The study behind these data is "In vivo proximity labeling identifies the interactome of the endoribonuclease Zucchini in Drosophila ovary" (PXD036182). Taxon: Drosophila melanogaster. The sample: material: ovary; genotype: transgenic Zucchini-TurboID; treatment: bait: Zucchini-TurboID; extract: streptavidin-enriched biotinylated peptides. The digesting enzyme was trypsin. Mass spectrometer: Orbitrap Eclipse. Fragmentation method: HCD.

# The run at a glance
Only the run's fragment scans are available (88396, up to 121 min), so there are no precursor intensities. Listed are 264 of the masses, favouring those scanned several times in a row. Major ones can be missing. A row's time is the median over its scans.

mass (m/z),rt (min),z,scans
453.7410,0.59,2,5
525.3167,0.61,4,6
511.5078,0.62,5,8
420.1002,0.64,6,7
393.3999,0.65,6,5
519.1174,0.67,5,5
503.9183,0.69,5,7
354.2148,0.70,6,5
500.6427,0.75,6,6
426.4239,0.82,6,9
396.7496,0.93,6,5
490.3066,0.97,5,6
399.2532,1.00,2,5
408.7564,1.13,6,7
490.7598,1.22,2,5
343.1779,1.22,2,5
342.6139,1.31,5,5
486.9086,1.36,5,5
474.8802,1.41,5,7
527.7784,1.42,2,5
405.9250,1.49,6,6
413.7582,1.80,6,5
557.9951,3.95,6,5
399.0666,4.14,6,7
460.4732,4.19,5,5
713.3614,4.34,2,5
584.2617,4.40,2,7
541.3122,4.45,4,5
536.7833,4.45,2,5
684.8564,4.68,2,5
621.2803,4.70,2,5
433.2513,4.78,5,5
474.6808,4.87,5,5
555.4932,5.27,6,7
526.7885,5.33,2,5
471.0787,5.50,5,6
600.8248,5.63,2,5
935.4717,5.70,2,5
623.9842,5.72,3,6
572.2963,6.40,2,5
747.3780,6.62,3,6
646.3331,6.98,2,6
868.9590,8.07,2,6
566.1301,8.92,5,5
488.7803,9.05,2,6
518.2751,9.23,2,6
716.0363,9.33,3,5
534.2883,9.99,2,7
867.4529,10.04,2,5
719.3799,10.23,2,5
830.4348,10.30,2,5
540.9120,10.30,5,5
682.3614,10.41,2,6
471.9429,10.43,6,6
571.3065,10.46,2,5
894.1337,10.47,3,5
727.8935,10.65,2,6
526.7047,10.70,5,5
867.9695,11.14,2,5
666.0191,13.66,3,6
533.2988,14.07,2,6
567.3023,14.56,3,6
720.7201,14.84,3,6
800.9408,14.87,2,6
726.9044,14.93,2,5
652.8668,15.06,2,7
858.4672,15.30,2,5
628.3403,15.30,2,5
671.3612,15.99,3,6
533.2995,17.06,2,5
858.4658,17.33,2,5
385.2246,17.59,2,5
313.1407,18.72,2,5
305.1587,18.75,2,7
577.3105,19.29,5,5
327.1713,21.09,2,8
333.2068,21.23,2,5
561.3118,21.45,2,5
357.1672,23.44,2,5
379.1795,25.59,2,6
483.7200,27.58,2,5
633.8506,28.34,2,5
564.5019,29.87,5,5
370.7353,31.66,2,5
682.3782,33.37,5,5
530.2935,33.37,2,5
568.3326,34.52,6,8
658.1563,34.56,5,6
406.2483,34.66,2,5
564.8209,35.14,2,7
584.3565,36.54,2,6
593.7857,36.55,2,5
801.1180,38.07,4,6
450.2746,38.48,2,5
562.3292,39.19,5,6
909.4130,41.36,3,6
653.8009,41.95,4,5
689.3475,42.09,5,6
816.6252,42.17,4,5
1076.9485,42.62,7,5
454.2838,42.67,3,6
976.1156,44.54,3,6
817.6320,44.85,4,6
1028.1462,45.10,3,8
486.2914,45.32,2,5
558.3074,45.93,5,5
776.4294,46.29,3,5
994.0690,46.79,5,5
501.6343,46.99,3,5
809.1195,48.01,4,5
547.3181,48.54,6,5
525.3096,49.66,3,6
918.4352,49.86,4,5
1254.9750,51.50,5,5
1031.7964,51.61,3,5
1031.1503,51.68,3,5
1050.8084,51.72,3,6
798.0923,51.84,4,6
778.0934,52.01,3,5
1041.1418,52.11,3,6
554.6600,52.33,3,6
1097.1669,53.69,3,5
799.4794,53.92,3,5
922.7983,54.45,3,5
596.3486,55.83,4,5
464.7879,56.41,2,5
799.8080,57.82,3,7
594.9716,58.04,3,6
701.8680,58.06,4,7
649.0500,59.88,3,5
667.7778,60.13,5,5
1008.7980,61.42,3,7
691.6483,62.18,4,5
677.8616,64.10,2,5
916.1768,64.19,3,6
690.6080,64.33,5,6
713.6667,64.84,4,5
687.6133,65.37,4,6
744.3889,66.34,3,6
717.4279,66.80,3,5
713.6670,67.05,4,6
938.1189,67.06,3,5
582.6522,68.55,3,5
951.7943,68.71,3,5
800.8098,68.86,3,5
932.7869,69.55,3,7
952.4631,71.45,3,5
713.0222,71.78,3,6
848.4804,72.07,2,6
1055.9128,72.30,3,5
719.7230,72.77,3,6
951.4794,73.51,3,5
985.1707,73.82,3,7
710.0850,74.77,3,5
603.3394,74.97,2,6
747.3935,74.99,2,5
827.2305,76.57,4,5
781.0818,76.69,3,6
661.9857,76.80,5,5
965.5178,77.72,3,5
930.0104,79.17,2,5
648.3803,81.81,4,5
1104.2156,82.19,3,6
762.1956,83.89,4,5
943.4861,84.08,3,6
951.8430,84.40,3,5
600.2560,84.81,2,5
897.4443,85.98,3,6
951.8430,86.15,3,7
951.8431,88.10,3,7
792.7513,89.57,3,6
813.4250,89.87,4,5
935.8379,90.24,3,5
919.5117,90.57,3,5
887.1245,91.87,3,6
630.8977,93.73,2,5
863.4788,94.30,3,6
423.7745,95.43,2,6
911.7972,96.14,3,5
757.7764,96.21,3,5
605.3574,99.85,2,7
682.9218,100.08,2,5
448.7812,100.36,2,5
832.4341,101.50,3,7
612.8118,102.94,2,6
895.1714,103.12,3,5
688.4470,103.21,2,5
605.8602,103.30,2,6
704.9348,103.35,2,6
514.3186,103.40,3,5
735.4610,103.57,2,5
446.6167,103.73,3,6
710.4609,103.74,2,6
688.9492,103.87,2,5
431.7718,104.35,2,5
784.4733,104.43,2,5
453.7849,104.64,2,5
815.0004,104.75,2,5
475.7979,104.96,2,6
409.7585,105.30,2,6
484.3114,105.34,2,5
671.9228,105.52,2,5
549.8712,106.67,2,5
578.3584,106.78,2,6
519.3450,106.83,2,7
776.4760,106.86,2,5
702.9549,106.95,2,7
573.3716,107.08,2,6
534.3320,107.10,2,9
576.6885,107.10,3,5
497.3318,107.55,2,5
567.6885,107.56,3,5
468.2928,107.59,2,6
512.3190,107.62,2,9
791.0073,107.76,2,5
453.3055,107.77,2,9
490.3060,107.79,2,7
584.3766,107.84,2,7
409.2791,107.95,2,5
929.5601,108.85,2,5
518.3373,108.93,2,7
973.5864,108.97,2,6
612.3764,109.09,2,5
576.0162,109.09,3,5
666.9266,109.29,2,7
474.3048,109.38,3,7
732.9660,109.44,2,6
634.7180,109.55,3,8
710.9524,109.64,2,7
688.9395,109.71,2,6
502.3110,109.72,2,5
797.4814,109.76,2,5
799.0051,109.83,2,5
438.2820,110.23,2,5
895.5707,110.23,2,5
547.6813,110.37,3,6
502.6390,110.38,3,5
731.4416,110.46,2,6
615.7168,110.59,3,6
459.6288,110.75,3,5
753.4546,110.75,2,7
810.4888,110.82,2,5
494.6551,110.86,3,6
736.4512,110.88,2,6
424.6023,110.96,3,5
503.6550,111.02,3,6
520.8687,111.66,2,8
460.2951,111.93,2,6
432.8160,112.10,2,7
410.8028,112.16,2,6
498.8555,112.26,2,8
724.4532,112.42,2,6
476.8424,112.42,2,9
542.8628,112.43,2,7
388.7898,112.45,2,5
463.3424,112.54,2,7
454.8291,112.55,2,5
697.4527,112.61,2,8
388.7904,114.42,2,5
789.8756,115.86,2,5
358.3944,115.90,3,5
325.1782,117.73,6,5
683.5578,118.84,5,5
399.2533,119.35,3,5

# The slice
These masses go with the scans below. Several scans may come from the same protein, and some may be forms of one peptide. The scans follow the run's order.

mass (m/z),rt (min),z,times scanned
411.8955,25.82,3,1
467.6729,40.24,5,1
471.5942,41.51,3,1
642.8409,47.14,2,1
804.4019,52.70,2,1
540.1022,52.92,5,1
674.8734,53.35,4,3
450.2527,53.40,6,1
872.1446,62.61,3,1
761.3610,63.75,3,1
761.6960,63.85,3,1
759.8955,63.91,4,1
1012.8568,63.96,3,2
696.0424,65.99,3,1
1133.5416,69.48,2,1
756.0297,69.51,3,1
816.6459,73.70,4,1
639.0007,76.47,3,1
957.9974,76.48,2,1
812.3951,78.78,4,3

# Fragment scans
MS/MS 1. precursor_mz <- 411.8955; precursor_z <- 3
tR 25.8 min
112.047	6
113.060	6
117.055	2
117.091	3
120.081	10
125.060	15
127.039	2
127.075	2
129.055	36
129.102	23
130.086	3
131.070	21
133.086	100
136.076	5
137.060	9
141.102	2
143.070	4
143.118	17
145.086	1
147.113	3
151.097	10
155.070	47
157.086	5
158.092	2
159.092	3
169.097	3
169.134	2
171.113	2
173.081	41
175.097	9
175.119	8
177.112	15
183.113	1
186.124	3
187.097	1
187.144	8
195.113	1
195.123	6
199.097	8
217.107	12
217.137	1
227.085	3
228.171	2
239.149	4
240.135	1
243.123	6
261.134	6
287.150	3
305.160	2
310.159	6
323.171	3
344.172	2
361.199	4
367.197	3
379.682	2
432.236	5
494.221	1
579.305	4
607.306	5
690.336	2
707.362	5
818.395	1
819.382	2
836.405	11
Marked peaks: 175.119: y1+ +R, 361.199: y2+ +W, 432.236: y3+ +A, 579.305: y4+ +F, 707.362: y5+ +Q, 836.405: y6+ +E, 171.113: b2+ +GL, 158.092: y1-NH3+, 344.172: y2-NH3+, 690.336: y5-NH3+, 818.395: y6-H2O+, 819.382: y6-NH3+, 143.118: a2+, 120.081: Imm-F, 159.092: Imm-W
Candidates:
#1 GLVKEQFAWR (prob. 0.90)

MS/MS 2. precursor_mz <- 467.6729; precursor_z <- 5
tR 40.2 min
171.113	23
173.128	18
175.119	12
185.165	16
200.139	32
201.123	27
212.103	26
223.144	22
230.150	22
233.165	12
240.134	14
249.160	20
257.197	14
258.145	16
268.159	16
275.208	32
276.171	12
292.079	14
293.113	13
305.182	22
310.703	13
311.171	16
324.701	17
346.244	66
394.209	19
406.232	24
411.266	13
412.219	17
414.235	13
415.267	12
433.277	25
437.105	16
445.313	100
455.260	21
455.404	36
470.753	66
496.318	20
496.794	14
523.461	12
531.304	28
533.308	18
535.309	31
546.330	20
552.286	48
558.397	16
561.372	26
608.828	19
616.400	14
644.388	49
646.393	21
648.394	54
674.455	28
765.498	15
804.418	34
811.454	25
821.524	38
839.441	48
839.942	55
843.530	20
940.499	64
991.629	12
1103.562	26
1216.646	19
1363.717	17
Marked peaks: 275.208: y2+ +KK, 346.244: y3+ +A, 445.313: y4+ +V, 558.397: y5+ +I, 843.530: y8+ +EGV, 411.266: y11+++ +LFK, 535.309: b5+, 268.159: b5++, 648.394: b6+ +I, 324.701: b6++, 811.454: b7+ +Y, 406.232: b7++, 940.499: b8+ +E, 470.753: b8++, 1103.562: b9+ +Y, 552.286: b9++, 1216.646: b10+ +L, 608.828: b10++, 1363.717: b11+ +F, 839.441: b14++ +KEG, 257.197: y2-H2O+, 171.113: int VA, 200.139: int AK, 230.150: int KE-CO, 240.134: int KE-H2O, 258.145: int KE, 276.171: int FK, 293.113: int YE, 414.235: int KEGV, 839.942: b14++ iso1
Candidates:
#1 AHRVAIYEYLFKEGVIVAKK (prob. 0.99)

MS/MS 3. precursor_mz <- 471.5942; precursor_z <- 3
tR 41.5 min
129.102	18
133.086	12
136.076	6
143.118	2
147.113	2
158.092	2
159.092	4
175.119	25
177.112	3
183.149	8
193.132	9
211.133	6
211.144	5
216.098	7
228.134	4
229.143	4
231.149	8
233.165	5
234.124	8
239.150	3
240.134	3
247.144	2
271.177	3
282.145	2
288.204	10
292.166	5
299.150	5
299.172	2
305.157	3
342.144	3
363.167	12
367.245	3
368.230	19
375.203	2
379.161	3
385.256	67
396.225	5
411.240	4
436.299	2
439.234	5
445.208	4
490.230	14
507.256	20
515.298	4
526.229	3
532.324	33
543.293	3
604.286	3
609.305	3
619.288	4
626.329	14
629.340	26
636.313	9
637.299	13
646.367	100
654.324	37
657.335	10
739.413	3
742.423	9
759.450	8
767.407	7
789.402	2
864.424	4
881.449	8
Marked peaks: 175.119: y1+ +R, 288.204: y2+ +I, 385.256: y3+ +P, 193.132: y3++, 532.324: y4+ +F, 646.367: y5+ +N, 759.450: y6+ +I, 292.166: b2+ +KY, 507.256: b4+ +SQ, 654.324: b5+ +F, 767.407: b6+ +I, 881.449: b7+ +N, 158.092: y1-NH3+, 271.177: y2-NH3+, 367.245: y3-H2O+, 368.230: y3-NH3+, 515.298: y4-NH3+, 629.340: y5-NH3+, 742.423: y6-NH3+, 490.230: b4-NH3+, 636.313: b5-H2O+, 637.299: b5-NH3+, 375.203: b6-H2O++, 864.424: b7-NH3+, 626.329: a5+, 739.413: a6+, 183.149: int PI-CO, 211.144: int PI, 216.098: int SQ, 228.134: int IN, 363.167: int SQF, 379.161: int YSQ, 526.229: int YSQF, 136.076: Imm-Y
Candidates:
#1 KYSQFINFPIR (prob. 0.99)

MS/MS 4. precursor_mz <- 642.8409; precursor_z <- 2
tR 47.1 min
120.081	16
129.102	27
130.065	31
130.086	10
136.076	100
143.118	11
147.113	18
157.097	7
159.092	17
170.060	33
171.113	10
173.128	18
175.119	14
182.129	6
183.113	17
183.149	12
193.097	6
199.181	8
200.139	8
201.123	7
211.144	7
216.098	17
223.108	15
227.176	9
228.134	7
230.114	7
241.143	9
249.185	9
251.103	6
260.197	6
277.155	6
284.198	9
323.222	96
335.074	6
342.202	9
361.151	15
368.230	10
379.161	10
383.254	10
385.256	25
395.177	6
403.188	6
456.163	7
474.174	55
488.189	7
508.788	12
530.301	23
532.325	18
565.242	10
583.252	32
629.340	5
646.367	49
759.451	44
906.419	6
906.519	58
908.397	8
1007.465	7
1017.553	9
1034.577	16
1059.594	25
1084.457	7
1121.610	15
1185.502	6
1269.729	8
Relative to scan 3, this peptide measures about 128.09 Da lighter. The peaks in common include that scan's y1+, y3+, y4+, y5+ and y6+. Shifted by that mass: scan 3's b4+ to 379.161 (b3+ here).
Marked peaks: 175.119: y1+ +R, 385.256: y3+ +PI, 532.325: y4+ +F, 646.367: y5+ +N, 759.451: y6+ +I, 906.519: y7+ +F, 1034.577: y8+ +Q, 1121.610: y9+ +S, 251.103: b2+ +YS, 379.161: b3+ +Q, 368.230: y3-NH3+, 629.340: y5-NH3+, 1017.553: y8-NH3+, 361.151: b3-H2O+, 223.108: a2+, 120.081: Imm-F, 136.076: Imm-Y
Candidates:
#1 YSQFINFPIR (prob. 0.99)

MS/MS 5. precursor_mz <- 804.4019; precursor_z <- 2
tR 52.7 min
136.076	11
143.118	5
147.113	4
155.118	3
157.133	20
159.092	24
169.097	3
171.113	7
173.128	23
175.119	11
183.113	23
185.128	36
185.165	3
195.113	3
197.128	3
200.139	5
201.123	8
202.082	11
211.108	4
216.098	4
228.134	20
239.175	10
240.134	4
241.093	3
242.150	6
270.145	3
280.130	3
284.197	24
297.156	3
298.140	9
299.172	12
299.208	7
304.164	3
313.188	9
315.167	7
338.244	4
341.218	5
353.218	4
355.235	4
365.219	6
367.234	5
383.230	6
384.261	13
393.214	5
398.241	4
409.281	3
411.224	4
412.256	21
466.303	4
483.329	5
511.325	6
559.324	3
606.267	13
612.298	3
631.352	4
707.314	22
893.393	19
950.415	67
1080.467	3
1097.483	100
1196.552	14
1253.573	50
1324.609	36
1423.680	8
Marked peaks: 175.119: y1+ +R, 304.164: y2+ +E, 606.267: y5+ +GNM, 707.314: y6+ +T, 893.393: y7+ +W, 950.415: y8+ +G, 1097.483: y9+ +F, 1196.552: y10+ +V, 1253.573: y11+ +G, 1324.609: y12+ +A, 1423.680: y13+ +V, 185.128: b2+ +AL, 284.197: b3+ +V, 355.235: b4+ +A, 412.256: b5+ +G, 511.325: b6+ +V, 157.133: a2+, 384.261: a5+, 483.329: a6+, 143.118: int VA-CO, 171.113: int VA, 228.134: int VAG, 341.218: int LVAG, 159.092: Imm-W
Candidates:
#1 ALVAGVFGWTGNMER (prob. 0.99)

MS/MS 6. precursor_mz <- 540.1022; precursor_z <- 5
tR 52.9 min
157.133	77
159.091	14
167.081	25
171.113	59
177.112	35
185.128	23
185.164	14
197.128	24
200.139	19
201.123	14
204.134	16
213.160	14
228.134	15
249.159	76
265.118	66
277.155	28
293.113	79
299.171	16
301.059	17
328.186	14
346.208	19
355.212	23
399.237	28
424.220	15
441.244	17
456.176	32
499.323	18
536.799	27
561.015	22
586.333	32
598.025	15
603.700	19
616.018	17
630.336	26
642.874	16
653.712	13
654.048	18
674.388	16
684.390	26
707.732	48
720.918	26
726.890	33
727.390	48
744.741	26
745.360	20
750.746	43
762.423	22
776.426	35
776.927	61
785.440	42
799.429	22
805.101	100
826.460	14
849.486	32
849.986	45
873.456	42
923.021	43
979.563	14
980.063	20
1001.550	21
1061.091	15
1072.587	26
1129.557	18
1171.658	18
Marked peaks: 346.208: y3+ +AQK, 630.336: y5+ +FH, 745.360: y6+ +D, 873.456: y7+ +K, 1001.550: y8+ +K, 1072.587: y9+ +A, 536.799: y9++, 1171.658: y10+ +V, 586.333: y10++, 642.874: y11++ +I, 720.918: y13++ +GV, 785.440: y14++ +E, 849.486: y15++ +K, 923.021: y16++ +F, 979.563: y17++ +L, 1061.091: y18++ +Y, 707.732: y18+++, 750.746: y19+++ +E, 805.101: y20+++ +Y, 171.113: b2+ +VA, 776.927: y14-NH3++, 157.133: int AI-CO, 185.128: int AI, 185.164: int VI-CO, 200.139: int AK, 213.160: int VI, 249.159: int IY-CO, 265.118: int YE-CO, 277.155: int IY, 293.113: int YE, 424.220: int YLF, 456.176: int YEY, 849.986: y15++ iso1, 980.063: y17++ iso1
Candidates:
#1 VAIYEYLFKEGVIVAKKDFHAQK (prob. 0.99)

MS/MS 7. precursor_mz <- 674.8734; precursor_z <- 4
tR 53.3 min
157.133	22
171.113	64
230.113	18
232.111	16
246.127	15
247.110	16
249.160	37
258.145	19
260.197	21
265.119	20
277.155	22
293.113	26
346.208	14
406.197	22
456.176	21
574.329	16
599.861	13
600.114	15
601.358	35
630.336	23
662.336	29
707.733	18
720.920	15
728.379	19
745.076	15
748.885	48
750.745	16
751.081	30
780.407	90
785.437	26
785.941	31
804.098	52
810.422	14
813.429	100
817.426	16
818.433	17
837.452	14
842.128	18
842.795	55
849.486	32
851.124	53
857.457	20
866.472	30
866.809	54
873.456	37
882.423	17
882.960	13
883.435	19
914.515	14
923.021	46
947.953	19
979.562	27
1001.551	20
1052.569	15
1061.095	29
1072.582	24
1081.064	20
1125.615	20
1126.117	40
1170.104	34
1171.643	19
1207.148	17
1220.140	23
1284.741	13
The same neutral mass as scan 6, in a different charge state and at about the same time. The peaks in common include that scan's y13++, y14++, y15++, y16++, y17++, y18++, y18+++ and y19+++.
Marked peaks: 346.208: y3+ +AQK, 630.336: y5+ +FH, 873.456: y7+ +KD, 1001.551: y8+ +K, 1072.582: y9+ +A, 1284.741: y11+ +IV, 720.920: y13++ +GV, 785.437: y14++ +E, 849.486: y15++ +K, 923.021: y16++ +F, 979.562: y17++ +L, 1061.095: y18++ +Y, 707.733: y18+++, 1125.615: y19++ +E, 750.745: y19+++, 1207.148: y20++ +Y, 842.795: y21+++ +I, 866.472: y22+++ +A, 171.113: b2+ +VA, 258.145: y2-NH3+, 914.515: y16-NH3++, 406.197: int IYE, 456.176: int YEY, 751.081: y19+++ iso1, 785.941: y14++ iso1, 866.809: y22+++ iso1, 1126.117: y19++ iso1
Candidates:
#1 VAIYEYLFKEGVIVAKKDFHAQK (prob. 0.99)

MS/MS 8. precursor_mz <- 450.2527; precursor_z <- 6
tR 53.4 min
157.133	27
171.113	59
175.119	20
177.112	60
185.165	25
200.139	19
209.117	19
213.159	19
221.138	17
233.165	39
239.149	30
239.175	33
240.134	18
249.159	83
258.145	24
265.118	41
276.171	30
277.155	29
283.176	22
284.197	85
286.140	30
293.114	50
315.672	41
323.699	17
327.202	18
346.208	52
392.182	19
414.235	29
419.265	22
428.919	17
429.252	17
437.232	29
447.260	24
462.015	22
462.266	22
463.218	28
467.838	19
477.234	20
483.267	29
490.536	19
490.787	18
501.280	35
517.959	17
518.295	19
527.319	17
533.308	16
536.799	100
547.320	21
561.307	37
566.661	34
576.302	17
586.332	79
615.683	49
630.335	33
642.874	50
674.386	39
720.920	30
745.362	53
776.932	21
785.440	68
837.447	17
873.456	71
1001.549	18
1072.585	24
The same neutral mass as scan 6, in a different charge state and at about the same time. The peaks in common include that scan's y7+, y8+, y9+, y9++, y10++, y11++, y13++ and y14++.
Marked peaks: 346.208: y3+ +AQK, 483.267: y4+ +H, 630.335: y5+ +F, 315.672: y5++, 745.362: y6+ +D, 873.456: y7+ +K, 437.232: y7++, 1001.549: y8+ +K, 501.280: y8++, 1072.585: y9+ +A, 536.799: y9++, 586.332: y10++ +V, 642.874: y11++ +I, 428.919: y11+++, 720.920: y13++ +GV, 785.440: y14++ +E, 566.661: y15+++ +K, 615.683: y16+++ +F, 171.113: b2+ +VA, 284.197: b3+ +I, 447.260: b4+ +Y, 576.302: b5+ +E, 258.145: y2-NH3+, 776.932: y14-NH3++, 429.252: b4-H2O+, 419.265: a4+, 185.165: int VI-CO, 200.139: int AK, 213.159: int VI, 249.159: int IY-CO, 265.118: int YE-CO, 276.171: int FK, 277.155: int IY, 286.140: int EGV, 293.114: int YE, 414.235: int KEGV, 477.234: int AIYE, 518.295: int LFKE
Candidates:
#1 VAIYEYLFKEGVIVAKKDFHAQK (prob. 0.99)

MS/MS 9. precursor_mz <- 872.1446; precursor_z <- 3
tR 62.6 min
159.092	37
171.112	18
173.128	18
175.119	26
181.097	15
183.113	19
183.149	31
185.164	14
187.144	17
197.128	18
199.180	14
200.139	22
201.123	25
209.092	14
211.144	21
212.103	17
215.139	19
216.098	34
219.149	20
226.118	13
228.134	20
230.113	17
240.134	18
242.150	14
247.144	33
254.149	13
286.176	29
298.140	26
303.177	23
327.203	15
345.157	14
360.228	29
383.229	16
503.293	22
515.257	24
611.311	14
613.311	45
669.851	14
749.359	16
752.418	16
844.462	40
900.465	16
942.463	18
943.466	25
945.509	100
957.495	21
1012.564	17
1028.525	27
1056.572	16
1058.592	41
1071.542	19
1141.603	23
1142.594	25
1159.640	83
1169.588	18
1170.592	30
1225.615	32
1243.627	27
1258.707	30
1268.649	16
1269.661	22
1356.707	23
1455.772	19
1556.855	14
Marked peaks: 175.119: y1+ +R, 503.293: y5+, 844.462: y8+ +NNI, 945.509: y9+ +T, 1058.592: y10+ +I, 1159.640: y11+ +T, 1258.707: y12+ +V, 286.176: b3+ +VSV, 957.495: b9+, 1071.542: b10+ +N, 1243.627: b12+ +AT, 1356.707: b13+ +L, 1455.772: b14+ +V, 1056.572: b20++, 1225.615: b12-H2O+, 613.311: b12-H2O++, 669.851: b13-H2O++, 171.112: int IG, 173.128: int VT-CO, 183.113: int VT-H2O, 187.144: int TL-CO, 197.128: int TL-H2O, 200.139: int NI-CO, 201.123: int VT, 215.139: int TL, 216.098: int TN, 228.134: int NI
Candidates:
#1 VSVSREDLANATLVTITNNIGSIAR (prob. 0.99)

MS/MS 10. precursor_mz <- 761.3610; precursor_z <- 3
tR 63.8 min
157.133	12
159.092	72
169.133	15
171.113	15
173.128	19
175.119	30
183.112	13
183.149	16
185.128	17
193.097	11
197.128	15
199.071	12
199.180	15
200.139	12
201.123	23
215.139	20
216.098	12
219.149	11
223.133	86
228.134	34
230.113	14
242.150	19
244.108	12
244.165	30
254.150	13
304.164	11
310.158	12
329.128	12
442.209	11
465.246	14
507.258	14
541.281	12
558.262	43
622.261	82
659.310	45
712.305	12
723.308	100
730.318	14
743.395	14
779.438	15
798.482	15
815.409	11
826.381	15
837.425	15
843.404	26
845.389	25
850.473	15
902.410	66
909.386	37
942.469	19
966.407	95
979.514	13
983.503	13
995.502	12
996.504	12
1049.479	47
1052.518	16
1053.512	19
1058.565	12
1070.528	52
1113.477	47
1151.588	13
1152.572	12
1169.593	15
Marked peaks: 175.119: y1+ +R, 304.164: y2+ +E, 622.261: y5+ +GNM[+15.9949], 723.308: y6+ +T, 909.386: y7+ +W, 966.407: y8+ +G, 1113.477: y9+ +F, 201.123: b2+ +LS, 730.318: b7+, 843.404: b8+ +L, 942.469: b9+ +V, 1070.528: b11+ +AG, 1169.593: b12+ +V, 558.262: y5-CH4SO+, 659.310: y6-CH4SO+, 845.389: y7-CH4SO+, 902.410: y8-CH4SO+, 1049.479: y9-CH4SO+, 183.112: b2-H2O+, 712.305: b7-H2O+, 826.381: b8-NH3+, 995.502: b10-H2O+, 1052.518: b11-H2O+, 1151.588: b12-H2O+, 1152.572: b12-NH3+, 173.128: a2+, 815.409: a8+, 157.133: int AL-CO, 171.113: int VA, 185.128: int AL, 228.134: int VAG, 244.108: int GW, 329.128: int PC[+57.0215]A, 442.209: int PC[+57.0215]AL, 541.281: int PC[+57.0215]ALV, 159.092: Imm-W, 996.504: b10-H2O+ iso1, 1053.512: b11-H2O+ iso1
Candidates:
#1 LSNSPC[+57.0215]ALVAGVFGWTGNM[+15.9949]ER (prob. 0.99)

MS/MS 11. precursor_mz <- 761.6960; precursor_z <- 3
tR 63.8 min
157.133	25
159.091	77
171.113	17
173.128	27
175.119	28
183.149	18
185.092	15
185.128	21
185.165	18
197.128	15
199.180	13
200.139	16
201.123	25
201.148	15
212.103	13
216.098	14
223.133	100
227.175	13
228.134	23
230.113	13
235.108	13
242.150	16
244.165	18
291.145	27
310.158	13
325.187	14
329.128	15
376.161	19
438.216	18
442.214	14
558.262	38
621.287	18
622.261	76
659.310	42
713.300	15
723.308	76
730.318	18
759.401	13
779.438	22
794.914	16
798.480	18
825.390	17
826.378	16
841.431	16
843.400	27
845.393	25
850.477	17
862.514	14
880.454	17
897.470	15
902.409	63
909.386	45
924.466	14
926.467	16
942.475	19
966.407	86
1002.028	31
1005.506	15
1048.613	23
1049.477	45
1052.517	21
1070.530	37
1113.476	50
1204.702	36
Marked peaks: 175.119: y1+ +R, 622.261: y5+, 723.308: y6+ +T, 909.386: y7+ +W, 966.407: y8+ +G, 1113.476: y9+ +F, 201.123: b2+ +LS, 730.318: b7+, 843.400: b8+ +L, 942.475: b9+ +V, 1070.530: b11+ +AG, 558.262: y5-CH4SO+, 659.310: y6-CH4SO+, 845.393: y7-CH4SO+, 902.409: y8-CH4SO+, 1049.477: y9-CH4SO+, 825.390: b8-H2O+, 826.378: b8-NH3+, 924.466: b9-H2O+, 1052.517: b11-H2O+, 173.128: a2+, 228.134: int VAG, 329.128: int PC[+57.0215]A, 442.214: int PC[+57.0215]AL, 159.091: Imm-W
Candidates:
#1 LSNSPC[+57.0215]ALVAGVFGWTGNM[+15.9949]ER as its M+1 isotope (prob. 0.99)

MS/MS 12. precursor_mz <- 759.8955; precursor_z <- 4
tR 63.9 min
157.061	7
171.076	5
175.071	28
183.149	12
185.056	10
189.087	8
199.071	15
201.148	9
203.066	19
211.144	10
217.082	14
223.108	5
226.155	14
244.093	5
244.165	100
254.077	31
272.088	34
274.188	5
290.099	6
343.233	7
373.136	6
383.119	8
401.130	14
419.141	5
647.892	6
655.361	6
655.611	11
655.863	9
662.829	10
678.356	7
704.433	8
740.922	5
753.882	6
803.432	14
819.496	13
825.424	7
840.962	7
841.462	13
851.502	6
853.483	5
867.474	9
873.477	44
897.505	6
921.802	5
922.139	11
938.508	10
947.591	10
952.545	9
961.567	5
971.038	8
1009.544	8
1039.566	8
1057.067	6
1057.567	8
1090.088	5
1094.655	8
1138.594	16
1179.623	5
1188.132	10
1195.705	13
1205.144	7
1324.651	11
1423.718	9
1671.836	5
Marked peaks: 244.165: y2+ +PK, 343.233: y3+ +V, 819.496: y7+, 947.591: y8+ +K, 1094.655: y9+ +F, 1195.705: y10+ +T, 647.892: y11++ +V, 740.922: y13++ +GE, 840.962: y15++ +AE, 897.505: y16++ +I, 971.038: y17++ +F, 1039.566: y18++ +H, 1090.088: y19++ +T, 803.432: y21+++ +TQ, 873.477: y23+++ +PL, 203.066: b2+ +DS, 290.099: b3+ +S, 419.141: b4+ +E, 226.155: y2-H2O+, 185.056: b2-H2O+, 272.088: b3-H2O+, 401.130: b4-H2O+, 175.071: a2+, 183.149: int PL-CO, 189.087: int SE-CO, 199.071: int SE-H2O, 211.144: int PL, 217.082: int SE, 678.356: int PLTQTH, 841.462: y15++ iso1
Candidates:
#1 DSSEPLTQTHFIAEGEVTFKSLLYVPK (prob. 0.99)

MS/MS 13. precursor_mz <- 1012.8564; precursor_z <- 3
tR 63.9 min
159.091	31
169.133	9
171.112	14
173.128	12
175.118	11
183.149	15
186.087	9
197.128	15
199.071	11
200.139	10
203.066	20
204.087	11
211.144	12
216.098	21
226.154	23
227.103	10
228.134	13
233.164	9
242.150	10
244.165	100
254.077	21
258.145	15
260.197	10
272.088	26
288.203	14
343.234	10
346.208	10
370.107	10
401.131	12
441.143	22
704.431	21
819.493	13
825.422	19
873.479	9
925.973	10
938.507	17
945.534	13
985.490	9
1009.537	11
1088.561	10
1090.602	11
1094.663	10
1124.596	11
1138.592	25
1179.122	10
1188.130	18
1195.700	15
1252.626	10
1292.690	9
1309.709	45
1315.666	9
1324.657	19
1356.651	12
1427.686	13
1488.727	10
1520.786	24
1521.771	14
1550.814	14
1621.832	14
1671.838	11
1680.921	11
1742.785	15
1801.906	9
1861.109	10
Same neutral mass as scan 12, at another charge and at about the same time. Shared peaks include that scan's b2+, y2+, y3+, y7+, y9+ and y10+.
Marked peaks: 244.165: y2+ +PK, 343.234: y3+ +V, 819.493: y7+, 1094.663: y9+ +FK, 1195.700: y10+ +T, 1680.921: y15+, 1309.709: y23++, 203.066: b2+ +DS, 1356.651: b12+, 1427.686: b13+ +A, 1742.785: b16+ +EGE, 226.154: y2-H2O+, 272.088: b3-H2O+, 401.131: b4-H2O+
Candidates:
#1 DSSEPLTQTHFIAEGEVTFKSLLYVPK (prob. 0.90)

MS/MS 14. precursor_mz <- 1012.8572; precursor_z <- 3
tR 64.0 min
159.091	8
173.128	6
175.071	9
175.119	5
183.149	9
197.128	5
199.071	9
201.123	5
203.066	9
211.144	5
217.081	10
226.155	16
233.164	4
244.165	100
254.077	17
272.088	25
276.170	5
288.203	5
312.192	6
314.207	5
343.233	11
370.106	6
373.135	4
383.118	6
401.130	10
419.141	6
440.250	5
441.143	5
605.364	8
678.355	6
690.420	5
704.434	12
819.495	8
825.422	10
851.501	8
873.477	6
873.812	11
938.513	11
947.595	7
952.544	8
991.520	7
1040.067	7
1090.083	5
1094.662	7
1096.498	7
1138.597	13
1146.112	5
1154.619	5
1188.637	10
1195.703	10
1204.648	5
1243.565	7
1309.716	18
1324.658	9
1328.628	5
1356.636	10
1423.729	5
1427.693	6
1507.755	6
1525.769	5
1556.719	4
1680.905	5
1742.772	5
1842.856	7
The same precursor as scan 13 and at about the same time. Recurring here: that scan's b16+, y2+, y3+, y7+, y9+, y10+, y15+ and y23++.
Marked peaks: 244.165: y2+ +PK, 343.233: y3+ +V, 819.495: y7+, 947.595: y8+ +K, 1094.662: y9+ +F, 1195.703: y10+ +T, 1680.905: y15+, 1090.083: y19++, 1204.648: y21++ +TQ, 1309.716: y23++ +PL, 203.066: b2+ +DS, 419.141: b4+ +SE, 1096.498: b10+, 1243.565: b11+ +F, 1356.636: b12+ +I, 1427.693: b13+ +A, 1556.719: b14+ +E, 1742.772: b16+ +GE, 226.155: y2-H2O+, 272.088: b3-H2O+, 401.130: b4-H2O+, 175.071: a2+, 173.128: int VT-CO, 183.149: int PL-CO, 197.128: int VP, 199.071: int SE-H2O, 201.123: int VT, 211.144: int PL, 217.081: int SE, 276.170: int FK, 312.192: int PLT, 314.207: int SLL, 440.250: int PLTQ, 678.355: int PLTQTH
Candidates:
#1 DSSEPLTQTHFIAEGEVTFKSLLYVPK (prob. 0.99)

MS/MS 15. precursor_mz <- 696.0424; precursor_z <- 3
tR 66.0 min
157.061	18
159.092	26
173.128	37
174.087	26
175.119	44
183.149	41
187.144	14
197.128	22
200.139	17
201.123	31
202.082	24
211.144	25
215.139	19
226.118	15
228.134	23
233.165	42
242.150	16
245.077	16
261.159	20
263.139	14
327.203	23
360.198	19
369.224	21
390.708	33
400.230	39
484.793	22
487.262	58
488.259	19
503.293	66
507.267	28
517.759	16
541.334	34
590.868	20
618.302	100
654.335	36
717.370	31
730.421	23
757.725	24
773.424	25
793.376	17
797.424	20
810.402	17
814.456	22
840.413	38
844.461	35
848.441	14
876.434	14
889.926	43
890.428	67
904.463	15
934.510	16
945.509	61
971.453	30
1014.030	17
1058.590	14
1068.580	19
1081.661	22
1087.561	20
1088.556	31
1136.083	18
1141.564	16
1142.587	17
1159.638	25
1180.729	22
Compared with scan 9, this peptide measures about 528.31 Da lighter. The peaks in common include that scan's y1+, y5+, y8+, y9+, y10+ and y11+.
Marked peaks: 175.119: y1+ +R, 503.293: y5+, 730.421: y7+ +NI, 844.461: y8+ +N, 945.509: y9+ +T, 1058.590: y10+ +I, 1159.638: y11+ +T, 245.077: b2+ +ED, 810.402: b8-H2O+
Candidates:
#1 EDLANATLVTITNNIGSIAR (prob. 0.90)
Further peaks fit a co-eluting peptide: FLPVKKSSDLLLVMSNLYTLKNGSLVMSPQR [z=5] - 261.159: b2+, 400.230: y3+, 487.262: y4+, 618.302: y5+, 717.370: y6+, 1088.556: y10+

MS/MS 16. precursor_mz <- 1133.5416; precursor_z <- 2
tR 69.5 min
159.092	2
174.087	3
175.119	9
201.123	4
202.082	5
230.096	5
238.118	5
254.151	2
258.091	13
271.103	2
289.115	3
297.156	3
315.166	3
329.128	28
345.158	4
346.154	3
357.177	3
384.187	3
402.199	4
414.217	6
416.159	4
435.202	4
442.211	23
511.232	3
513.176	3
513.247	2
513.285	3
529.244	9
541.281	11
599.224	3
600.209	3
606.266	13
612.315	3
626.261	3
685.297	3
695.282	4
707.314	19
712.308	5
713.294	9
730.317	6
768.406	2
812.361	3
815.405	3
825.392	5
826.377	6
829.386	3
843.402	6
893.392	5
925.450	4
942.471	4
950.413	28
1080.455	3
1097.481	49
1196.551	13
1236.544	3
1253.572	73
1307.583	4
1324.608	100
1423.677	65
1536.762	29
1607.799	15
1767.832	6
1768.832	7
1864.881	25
Relative to scan 10, this peptide measures about 15.99 Da lighter. Recurring here: that scan's b2+, b7+, b8+, b9+ and y1+. Moved by the same mass: that scan's y5+ to 606.266, y6+ to 707.314, y7+ to 893.392, y8+ to 950.413, y9+ to 1097.481.
Marked peaks: 175.119: y1+ +R, 435.202: y3+ +ME, 606.266: y5+ +GN, 707.314: y6+ +T, 893.392: y7+ +W, 950.413: y8+ +G, 1097.481: y9+ +F, 1196.551: y10+ +V, 1253.572: y11+ +G, 1324.608: y12+ +A, 1423.677: y13+ +V, 1536.762: y14+ +L, 1607.799: y15+ +A, 1767.832: y16+ +C[+57.0215], 1864.881: y17+ +P, 201.123: b2+ +LS, 315.166: b3+ +N, 402.199: b4+ +S, 730.317: b7+ +PC[+57.0215]A, 843.402: b8+ +L, 942.471: b9+ +V, 1080.455: y9-NH3+, 1236.544: y11-NH3+, 1307.583: y12-NH3+, 297.156: b3-H2O+, 384.187: b4-H2O+, 712.308: b7-H2O+, 713.294: b7-NH3+, 825.392: b8-H2O+, 826.377: b8-NH3+, 925.450: b9-NH3+, 815.405: a8+, 174.087: int SN-CO, 202.082: int SN, 230.096: int PC[+57.0215]-CO, 258.091: int PC[+57.0215], 271.103: int SNS-H2O, 289.115: int SNS, 329.128: int PC[+57.0215]A, 345.158: int C[+57.0215]AL, 416.159: int SPC[+57.0215]A, 442.211: int PC[+57.0215]AL, 541.281: int PC[+57.0215]ALV, 612.315: int PC[+57.0215]ALVA, 159.092: Imm-W, 1768.832: y16+ iso1
Candidates:
#1 LSNSPC[+57.0215]ALVAGVFGWTGNMER (prob. 0.99)

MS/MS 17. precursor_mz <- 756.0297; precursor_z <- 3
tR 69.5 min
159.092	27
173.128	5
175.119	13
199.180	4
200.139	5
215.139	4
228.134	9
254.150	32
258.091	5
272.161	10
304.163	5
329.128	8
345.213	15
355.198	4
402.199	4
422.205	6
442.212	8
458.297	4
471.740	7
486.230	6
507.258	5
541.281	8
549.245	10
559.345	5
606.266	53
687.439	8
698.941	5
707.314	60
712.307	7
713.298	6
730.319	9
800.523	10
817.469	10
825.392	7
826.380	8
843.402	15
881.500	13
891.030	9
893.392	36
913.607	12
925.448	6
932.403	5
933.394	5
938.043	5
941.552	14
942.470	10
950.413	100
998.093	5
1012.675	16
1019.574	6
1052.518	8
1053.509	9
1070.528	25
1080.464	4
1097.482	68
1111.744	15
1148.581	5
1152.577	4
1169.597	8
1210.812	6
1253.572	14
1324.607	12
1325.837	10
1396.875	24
The same neutral mass as scan 16, in a different charge state and at about the same time. Shared peaks include that scan's y1+, y5+, y6+, y7+, y8+, y9+, y11+ and y12+.
Marked peaks: 175.119: y1+ +R, 304.163: y2+ +E, 549.245: y4+ +NM, 606.266: y5+ +G, 707.314: y6+ +T, 893.392: y7+ +W, 950.413: y8+ +G, 1097.482: y9+ +F, 1253.572: y11+ +GV, 1324.607: y12+ +A, 402.199: b4+, 730.319: b7+ +PC[+57.0215]A, 843.402: b8+ +L, 942.470: b9+ +V, 1070.528: b11+ +AG, 1169.597: b12+ +V, 932.403: y8-H2O+, 933.394: y8-NH3+, 1080.464: y9-NH3+, 712.307: b7-H2O+, 713.298: b7-NH3+, 825.392: b8-H2O+, 826.380: b8-NH3+, 925.448: b9-NH3+, 1052.518: b11-H2O+, 1053.509: b11-NH3+, 1152.577: b12-NH3+, 173.128: a2+, 228.134: int VAG, 258.091: int PC[+57.0215], 329.128: int PC[+57.0215]A, 442.212: int PC[+57.0215]AL, 541.281: int PC[+57.0215]ALV, 159.092: Imm-W
Candidates:
#1 LSNSPC[+57.0215]ALVAGVFGWTGNMER (prob. 0.99)
Further peaks fit a co-eluting peptide: GTILTGNNVADVVVILKTLPTK [z=3] - 272.161: b3+, 345.213: y3+, 458.297: y4+, 559.345: y5+, 687.439: y6+, 800.523: y7+, 913.607: y8+, 1012.675: y9+, 1111.744: y10+, 1210.812: y11+, 1325.837: y12+, 1396.875: y13+

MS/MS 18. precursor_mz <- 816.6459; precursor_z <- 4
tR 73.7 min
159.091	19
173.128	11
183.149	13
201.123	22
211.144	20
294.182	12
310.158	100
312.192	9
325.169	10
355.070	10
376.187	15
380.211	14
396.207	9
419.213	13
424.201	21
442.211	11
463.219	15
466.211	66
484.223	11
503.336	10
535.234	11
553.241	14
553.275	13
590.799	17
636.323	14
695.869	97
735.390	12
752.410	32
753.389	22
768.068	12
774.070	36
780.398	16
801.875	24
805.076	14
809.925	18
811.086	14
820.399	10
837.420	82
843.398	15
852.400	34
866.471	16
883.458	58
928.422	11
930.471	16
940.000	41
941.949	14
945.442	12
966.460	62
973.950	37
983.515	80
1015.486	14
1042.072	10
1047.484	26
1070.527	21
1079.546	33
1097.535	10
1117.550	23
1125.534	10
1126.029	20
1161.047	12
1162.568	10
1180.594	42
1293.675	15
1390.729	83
Marked peaks: 801.875: y14++, 852.400: y15++ +T, 945.442: y16++ +W, 973.950: y17++ +G, 1047.484: y18++ +F, 1125.534: y20++ +GV, 1161.047: y21++ +A, 201.123: b2+ +LS, 843.398: b8+, 1070.527: b11+ +VAG, 820.399: y15-CH4SO++, 941.949: y17-CH4SO++, 1015.486: y18-CH4SO++, 173.128: a2+, 159.091: Imm-W, 1126.029: y20++ iso1
Candidates:
#1 LSNSPC[+57.0215]ALVAGVFGWTGNMERLAM[+15.9949]SNAHQK as its M+1 isotope (prob. 0.65)
#2 LSNSPC[+57.0215]ALVAGVFGWTGNM[+15.9949]ERLAMSNAHQK as its M+1 isotope (prob. 0.25)
The doubt is over which residue is modified.

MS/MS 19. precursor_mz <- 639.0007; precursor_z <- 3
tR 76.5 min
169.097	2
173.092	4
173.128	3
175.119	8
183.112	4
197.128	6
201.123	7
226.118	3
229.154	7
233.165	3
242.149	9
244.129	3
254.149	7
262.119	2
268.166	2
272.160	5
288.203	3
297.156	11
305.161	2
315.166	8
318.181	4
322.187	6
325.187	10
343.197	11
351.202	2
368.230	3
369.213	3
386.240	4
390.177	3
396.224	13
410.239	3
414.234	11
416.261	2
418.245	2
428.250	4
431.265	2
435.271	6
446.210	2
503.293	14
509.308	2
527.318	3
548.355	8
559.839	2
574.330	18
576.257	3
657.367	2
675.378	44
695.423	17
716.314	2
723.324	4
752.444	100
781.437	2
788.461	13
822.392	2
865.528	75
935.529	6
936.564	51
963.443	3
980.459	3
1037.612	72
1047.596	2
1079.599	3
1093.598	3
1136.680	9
Marked peaks: 175.119: y1+ +R, 288.203: y2+ +I, 416.261: y3+ +Q, 503.293: y4+ +S, 574.330: y5+ +A, 675.378: y6+ +T, 788.461: y7+ +I, 935.529: y8+ +F, 1093.598: y10+ +SA, 262.119: b2+ +FN, 390.177: b3+ +Q, 576.257: b4+ +W, 723.324: b5+ +F, 822.392: b6+ +V, 980.459: b8+ +SA, 657.367: y6-H2O+, 963.443: b8-NH3+
Candidates:
#1 FNQWFVSAFITASQIR (prob. 0.99)
Further peaks fit a co-eluting peptide: AAVTAIGFILFR [z=2] - 242.149: b3+, 322.187: y2+, 343.197: b4+, 414.234: b5+, 435.271: y3+, 527.318: b6+, 548.355: y4+, 695.423: y5+, 752.444: y6+, 865.528: y7+, 936.564: y8+, 1037.612: y9+, 1136.680: y10+

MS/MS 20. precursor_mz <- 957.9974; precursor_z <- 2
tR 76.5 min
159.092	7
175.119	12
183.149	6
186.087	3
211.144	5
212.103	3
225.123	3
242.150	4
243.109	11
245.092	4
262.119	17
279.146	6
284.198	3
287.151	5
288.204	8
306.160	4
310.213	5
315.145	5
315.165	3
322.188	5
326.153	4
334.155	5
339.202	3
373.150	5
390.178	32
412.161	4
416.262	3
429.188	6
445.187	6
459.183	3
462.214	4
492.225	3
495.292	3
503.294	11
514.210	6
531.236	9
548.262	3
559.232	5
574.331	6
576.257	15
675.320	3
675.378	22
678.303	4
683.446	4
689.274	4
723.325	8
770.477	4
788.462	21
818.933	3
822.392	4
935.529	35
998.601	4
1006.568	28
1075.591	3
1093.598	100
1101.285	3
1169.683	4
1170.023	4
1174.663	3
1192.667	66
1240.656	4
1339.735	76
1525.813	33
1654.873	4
Same neutral mass as scan 19, in a different charge state and at about the same time. Shared peaks include scan 19's y2+, y3+, y4+, y5+, y6+, y7+, y8+ and y10+.
Marked peaks: 175.119: y1+ +R, 288.204: y2+ +I, 416.262: y3+ +Q, 503.294: y4+ +S, 574.331: y5+ +A, 675.378: y6+ +T, 788.462: y7+ +I, 935.529: y8+ +F, 1006.568: y9+ +A, 1093.598: y10+ +S, 1192.667: y11+ +V, 1339.735: y12+ +F, 1525.813: y13+ +W, 262.119: b2+ +FN, 390.178: b3+ +Q, 576.257: b4+ +W, 723.325: b5+ +F, 822.392: b6+ +V, 1075.591: y10-H2O+, 1174.663: y11-H2O+, 818.933: y14-NH3++, 245.092: b2-NH3+, 373.150: b3-NH3+, 559.232: b4-NH3+, 548.262: a4+, 242.150: int QI, 243.109: int NQ, 287.151: int QW-CO, 306.160: int WF-CO, 315.145: int QW, 334.155: int WF, 429.188: int NQW, 462.214: int QWF, 159.092: Imm-W
Candidates:
#1 FNQWFVSAFITASQIR (prob. 0.99)

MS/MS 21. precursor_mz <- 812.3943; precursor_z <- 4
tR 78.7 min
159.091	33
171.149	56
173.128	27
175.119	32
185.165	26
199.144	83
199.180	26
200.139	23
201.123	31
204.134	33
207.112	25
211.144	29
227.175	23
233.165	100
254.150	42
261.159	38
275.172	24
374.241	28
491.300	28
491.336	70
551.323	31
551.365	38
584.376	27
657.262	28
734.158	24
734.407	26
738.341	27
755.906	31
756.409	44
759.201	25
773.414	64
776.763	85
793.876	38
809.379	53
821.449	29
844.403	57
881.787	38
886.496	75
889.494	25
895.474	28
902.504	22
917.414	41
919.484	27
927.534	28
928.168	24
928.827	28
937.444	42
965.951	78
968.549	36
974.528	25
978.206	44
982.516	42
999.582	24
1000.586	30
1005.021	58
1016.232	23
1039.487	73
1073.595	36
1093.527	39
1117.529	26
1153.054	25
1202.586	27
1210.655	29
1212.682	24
Marked peaks: 275.172: y2+ +QK, 793.876: y14++, 844.403: y15++ +T, 937.444: y16++ +W, 965.951: y17++ +G, 1039.487: y18++ +F, 1117.529: y20++ +GV, 1153.054: y21++ +A, 1202.586: y22++ +V, 201.123: b2+ +LS, 173.128: a2+, 159.091: Imm-W
Candidates:
#1 LSNSPC[+57.0215]ALVAGVFGWTGNMERLAMSNAHQK (prob. 0.90)

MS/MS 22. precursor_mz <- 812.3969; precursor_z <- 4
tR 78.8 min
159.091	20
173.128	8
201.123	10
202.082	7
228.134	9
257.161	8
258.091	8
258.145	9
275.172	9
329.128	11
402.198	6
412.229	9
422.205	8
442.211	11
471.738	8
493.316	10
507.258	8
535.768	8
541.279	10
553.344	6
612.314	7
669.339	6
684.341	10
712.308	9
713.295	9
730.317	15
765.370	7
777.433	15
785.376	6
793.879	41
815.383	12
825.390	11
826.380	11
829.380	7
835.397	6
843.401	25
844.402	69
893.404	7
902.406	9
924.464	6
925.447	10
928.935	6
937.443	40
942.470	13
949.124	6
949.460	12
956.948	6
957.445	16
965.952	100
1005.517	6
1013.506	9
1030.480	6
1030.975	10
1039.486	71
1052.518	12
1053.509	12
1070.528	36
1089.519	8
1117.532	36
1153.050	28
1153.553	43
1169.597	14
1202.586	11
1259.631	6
Same precursor as scan 21 and at about the same time. The peaks in common include scan 21's y14++, y15++, y16++, y17++, y18++, y20++, y21++ and y22++.
Marked peaks: 275.172: y2+ +QK, 412.229: y3+ +H, 684.341: y6+ +SNA, 815.383: y7+ +M, 765.370: y13++, 793.879: y14++ +G, 844.402: y15++ +T, 937.443: y16++ +W, 965.952: y17++ +G, 1039.486: y18++ +F, 1117.532: y20++ +GV, 1153.050: y21++ +A, 1202.586: y22++ +V, 949.124: y26+++, 201.123: b2+ +LS, 402.198: b4+ +NS, 730.317: b7+ +PC[+57.0215]A, 843.401: b8+ +L, 942.470: b9+ +V, 1013.506: b10+ +A, 1070.528: b11+ +G, 1169.597: b12+ +V, 257.161: y2-H2O+, 258.145: y2-NH3+, 835.397: y15-H2O++, 928.935: y16-NH3++, 956.948: y17-H2O++, 957.445: y17-NH3++, 1030.480: y18-H2O++, 1030.975: y18-NH3++, 712.308: b7-H2O+, 713.295: b7-NH3+, 825.390: b8-H2O+, 826.380: b8-NH3+, 924.464: b9-H2O+, 925.447: b9-NH3+, 1052.518: b11-H2O+, 1053.509: b11-NH3+, 173.128: a2+, 202.082: int SN, 228.134: int VAG, 258.091: int PC[+57.0215], 329.128: int PC[+57.0215]A, 442.211: int PC[+57.0215]AL, 541.279: int PC[+57.0215]ALV, 612.314: int PC[+57.0215]ALVA, 159.091: Imm-W, 949.460: y26+++ iso1, 1153.553: y21++ iso1
Candidates:
#1 LSNSPC[+57.0215]ALVAGVFGWTGNMERLAMSNAHQK (prob. 0.99)

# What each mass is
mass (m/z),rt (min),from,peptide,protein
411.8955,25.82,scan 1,GLVKEQFAWR,RpS10b
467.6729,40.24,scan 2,AHRVAIYEYLFKEGVIVAKK,RpS10b
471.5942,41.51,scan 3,KYSQFINFPIR,Gp93
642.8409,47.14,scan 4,YSQFINFPIR,Gp93
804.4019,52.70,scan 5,ALVAGVFGWTGNMER,Gp93
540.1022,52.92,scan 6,VAIYEYLFKEGVIVAKKDFHAQK,RpS10b
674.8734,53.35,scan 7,VAIYEYLFKEGVIVAKKDFHAQK,RpS10b
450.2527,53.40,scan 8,VAIYEYLFKEGVIVAKKDFHAQK,RpS10b
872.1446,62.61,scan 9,VSVSREDLANATLVTITNNIGSIAR,fbl
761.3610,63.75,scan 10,LSNSPC[+57.0215]ALVAGVFGWTGNM[+15.9949]ER,Gp93
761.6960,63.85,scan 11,LSNSPC[+57.0215]ALVAGVFGWTGNM[+15.9949]ER as its M+1 isotope,Gp93
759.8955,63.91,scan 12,DSSEPLTQTHFIAEGEVTFKSLLYVPK,Gp93
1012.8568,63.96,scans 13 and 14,DSSEPLTQTHFIAEGEVTFKSLLYVPK,Gp93
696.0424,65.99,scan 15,EDLANATLVTITNNIGSIAR,fbl
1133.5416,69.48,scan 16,LSNSPC[+57.0215]ALVAGVFGWTGNMER,Gp93
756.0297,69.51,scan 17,LSNSPC[+57.0215]ALVAGVFGWTGNMER,Gp93
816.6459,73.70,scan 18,LSNSPC[+57.0215]ALVAGVFGWTGNMERLAM[+15.9949]SNAHQK as its M+1 isotope (site uncertain),Gp93
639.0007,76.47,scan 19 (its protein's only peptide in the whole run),FNQWFVSAFITASQIR,Trs20 (rests on one peptide)
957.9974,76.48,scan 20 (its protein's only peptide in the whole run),FNQWFVSAFITASQIR,Trs20 (rests on one peptide)
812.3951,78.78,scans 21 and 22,LSNSPC[+57.0215]ALVAGVFGWTGNMERLAMSNAHQK,Gp93

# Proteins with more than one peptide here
- Scans 1, 2, 6, 7 and 8: 3 peptides of Small ribosomal subunit protein eS10B (RpS10b, Q9VWG3). These scans cover residues 6-31 and 54-63 of its 160 residues.
- Scans 3, 4, 5, 10, 11, 12, 13, 14, 16, 17, 18, 21 and 22: 6 peptides of Heat shock protein 83 (Gp93, Q9VAY2). These scans cover residues 270-280, 365-391 and 637-666 of its 787 residues.
- Scans 9 and 15: 2 peptides of pantothenate kinase (fbl, Q9NHN2). These scans cover residues 380-404 of its 512 residues.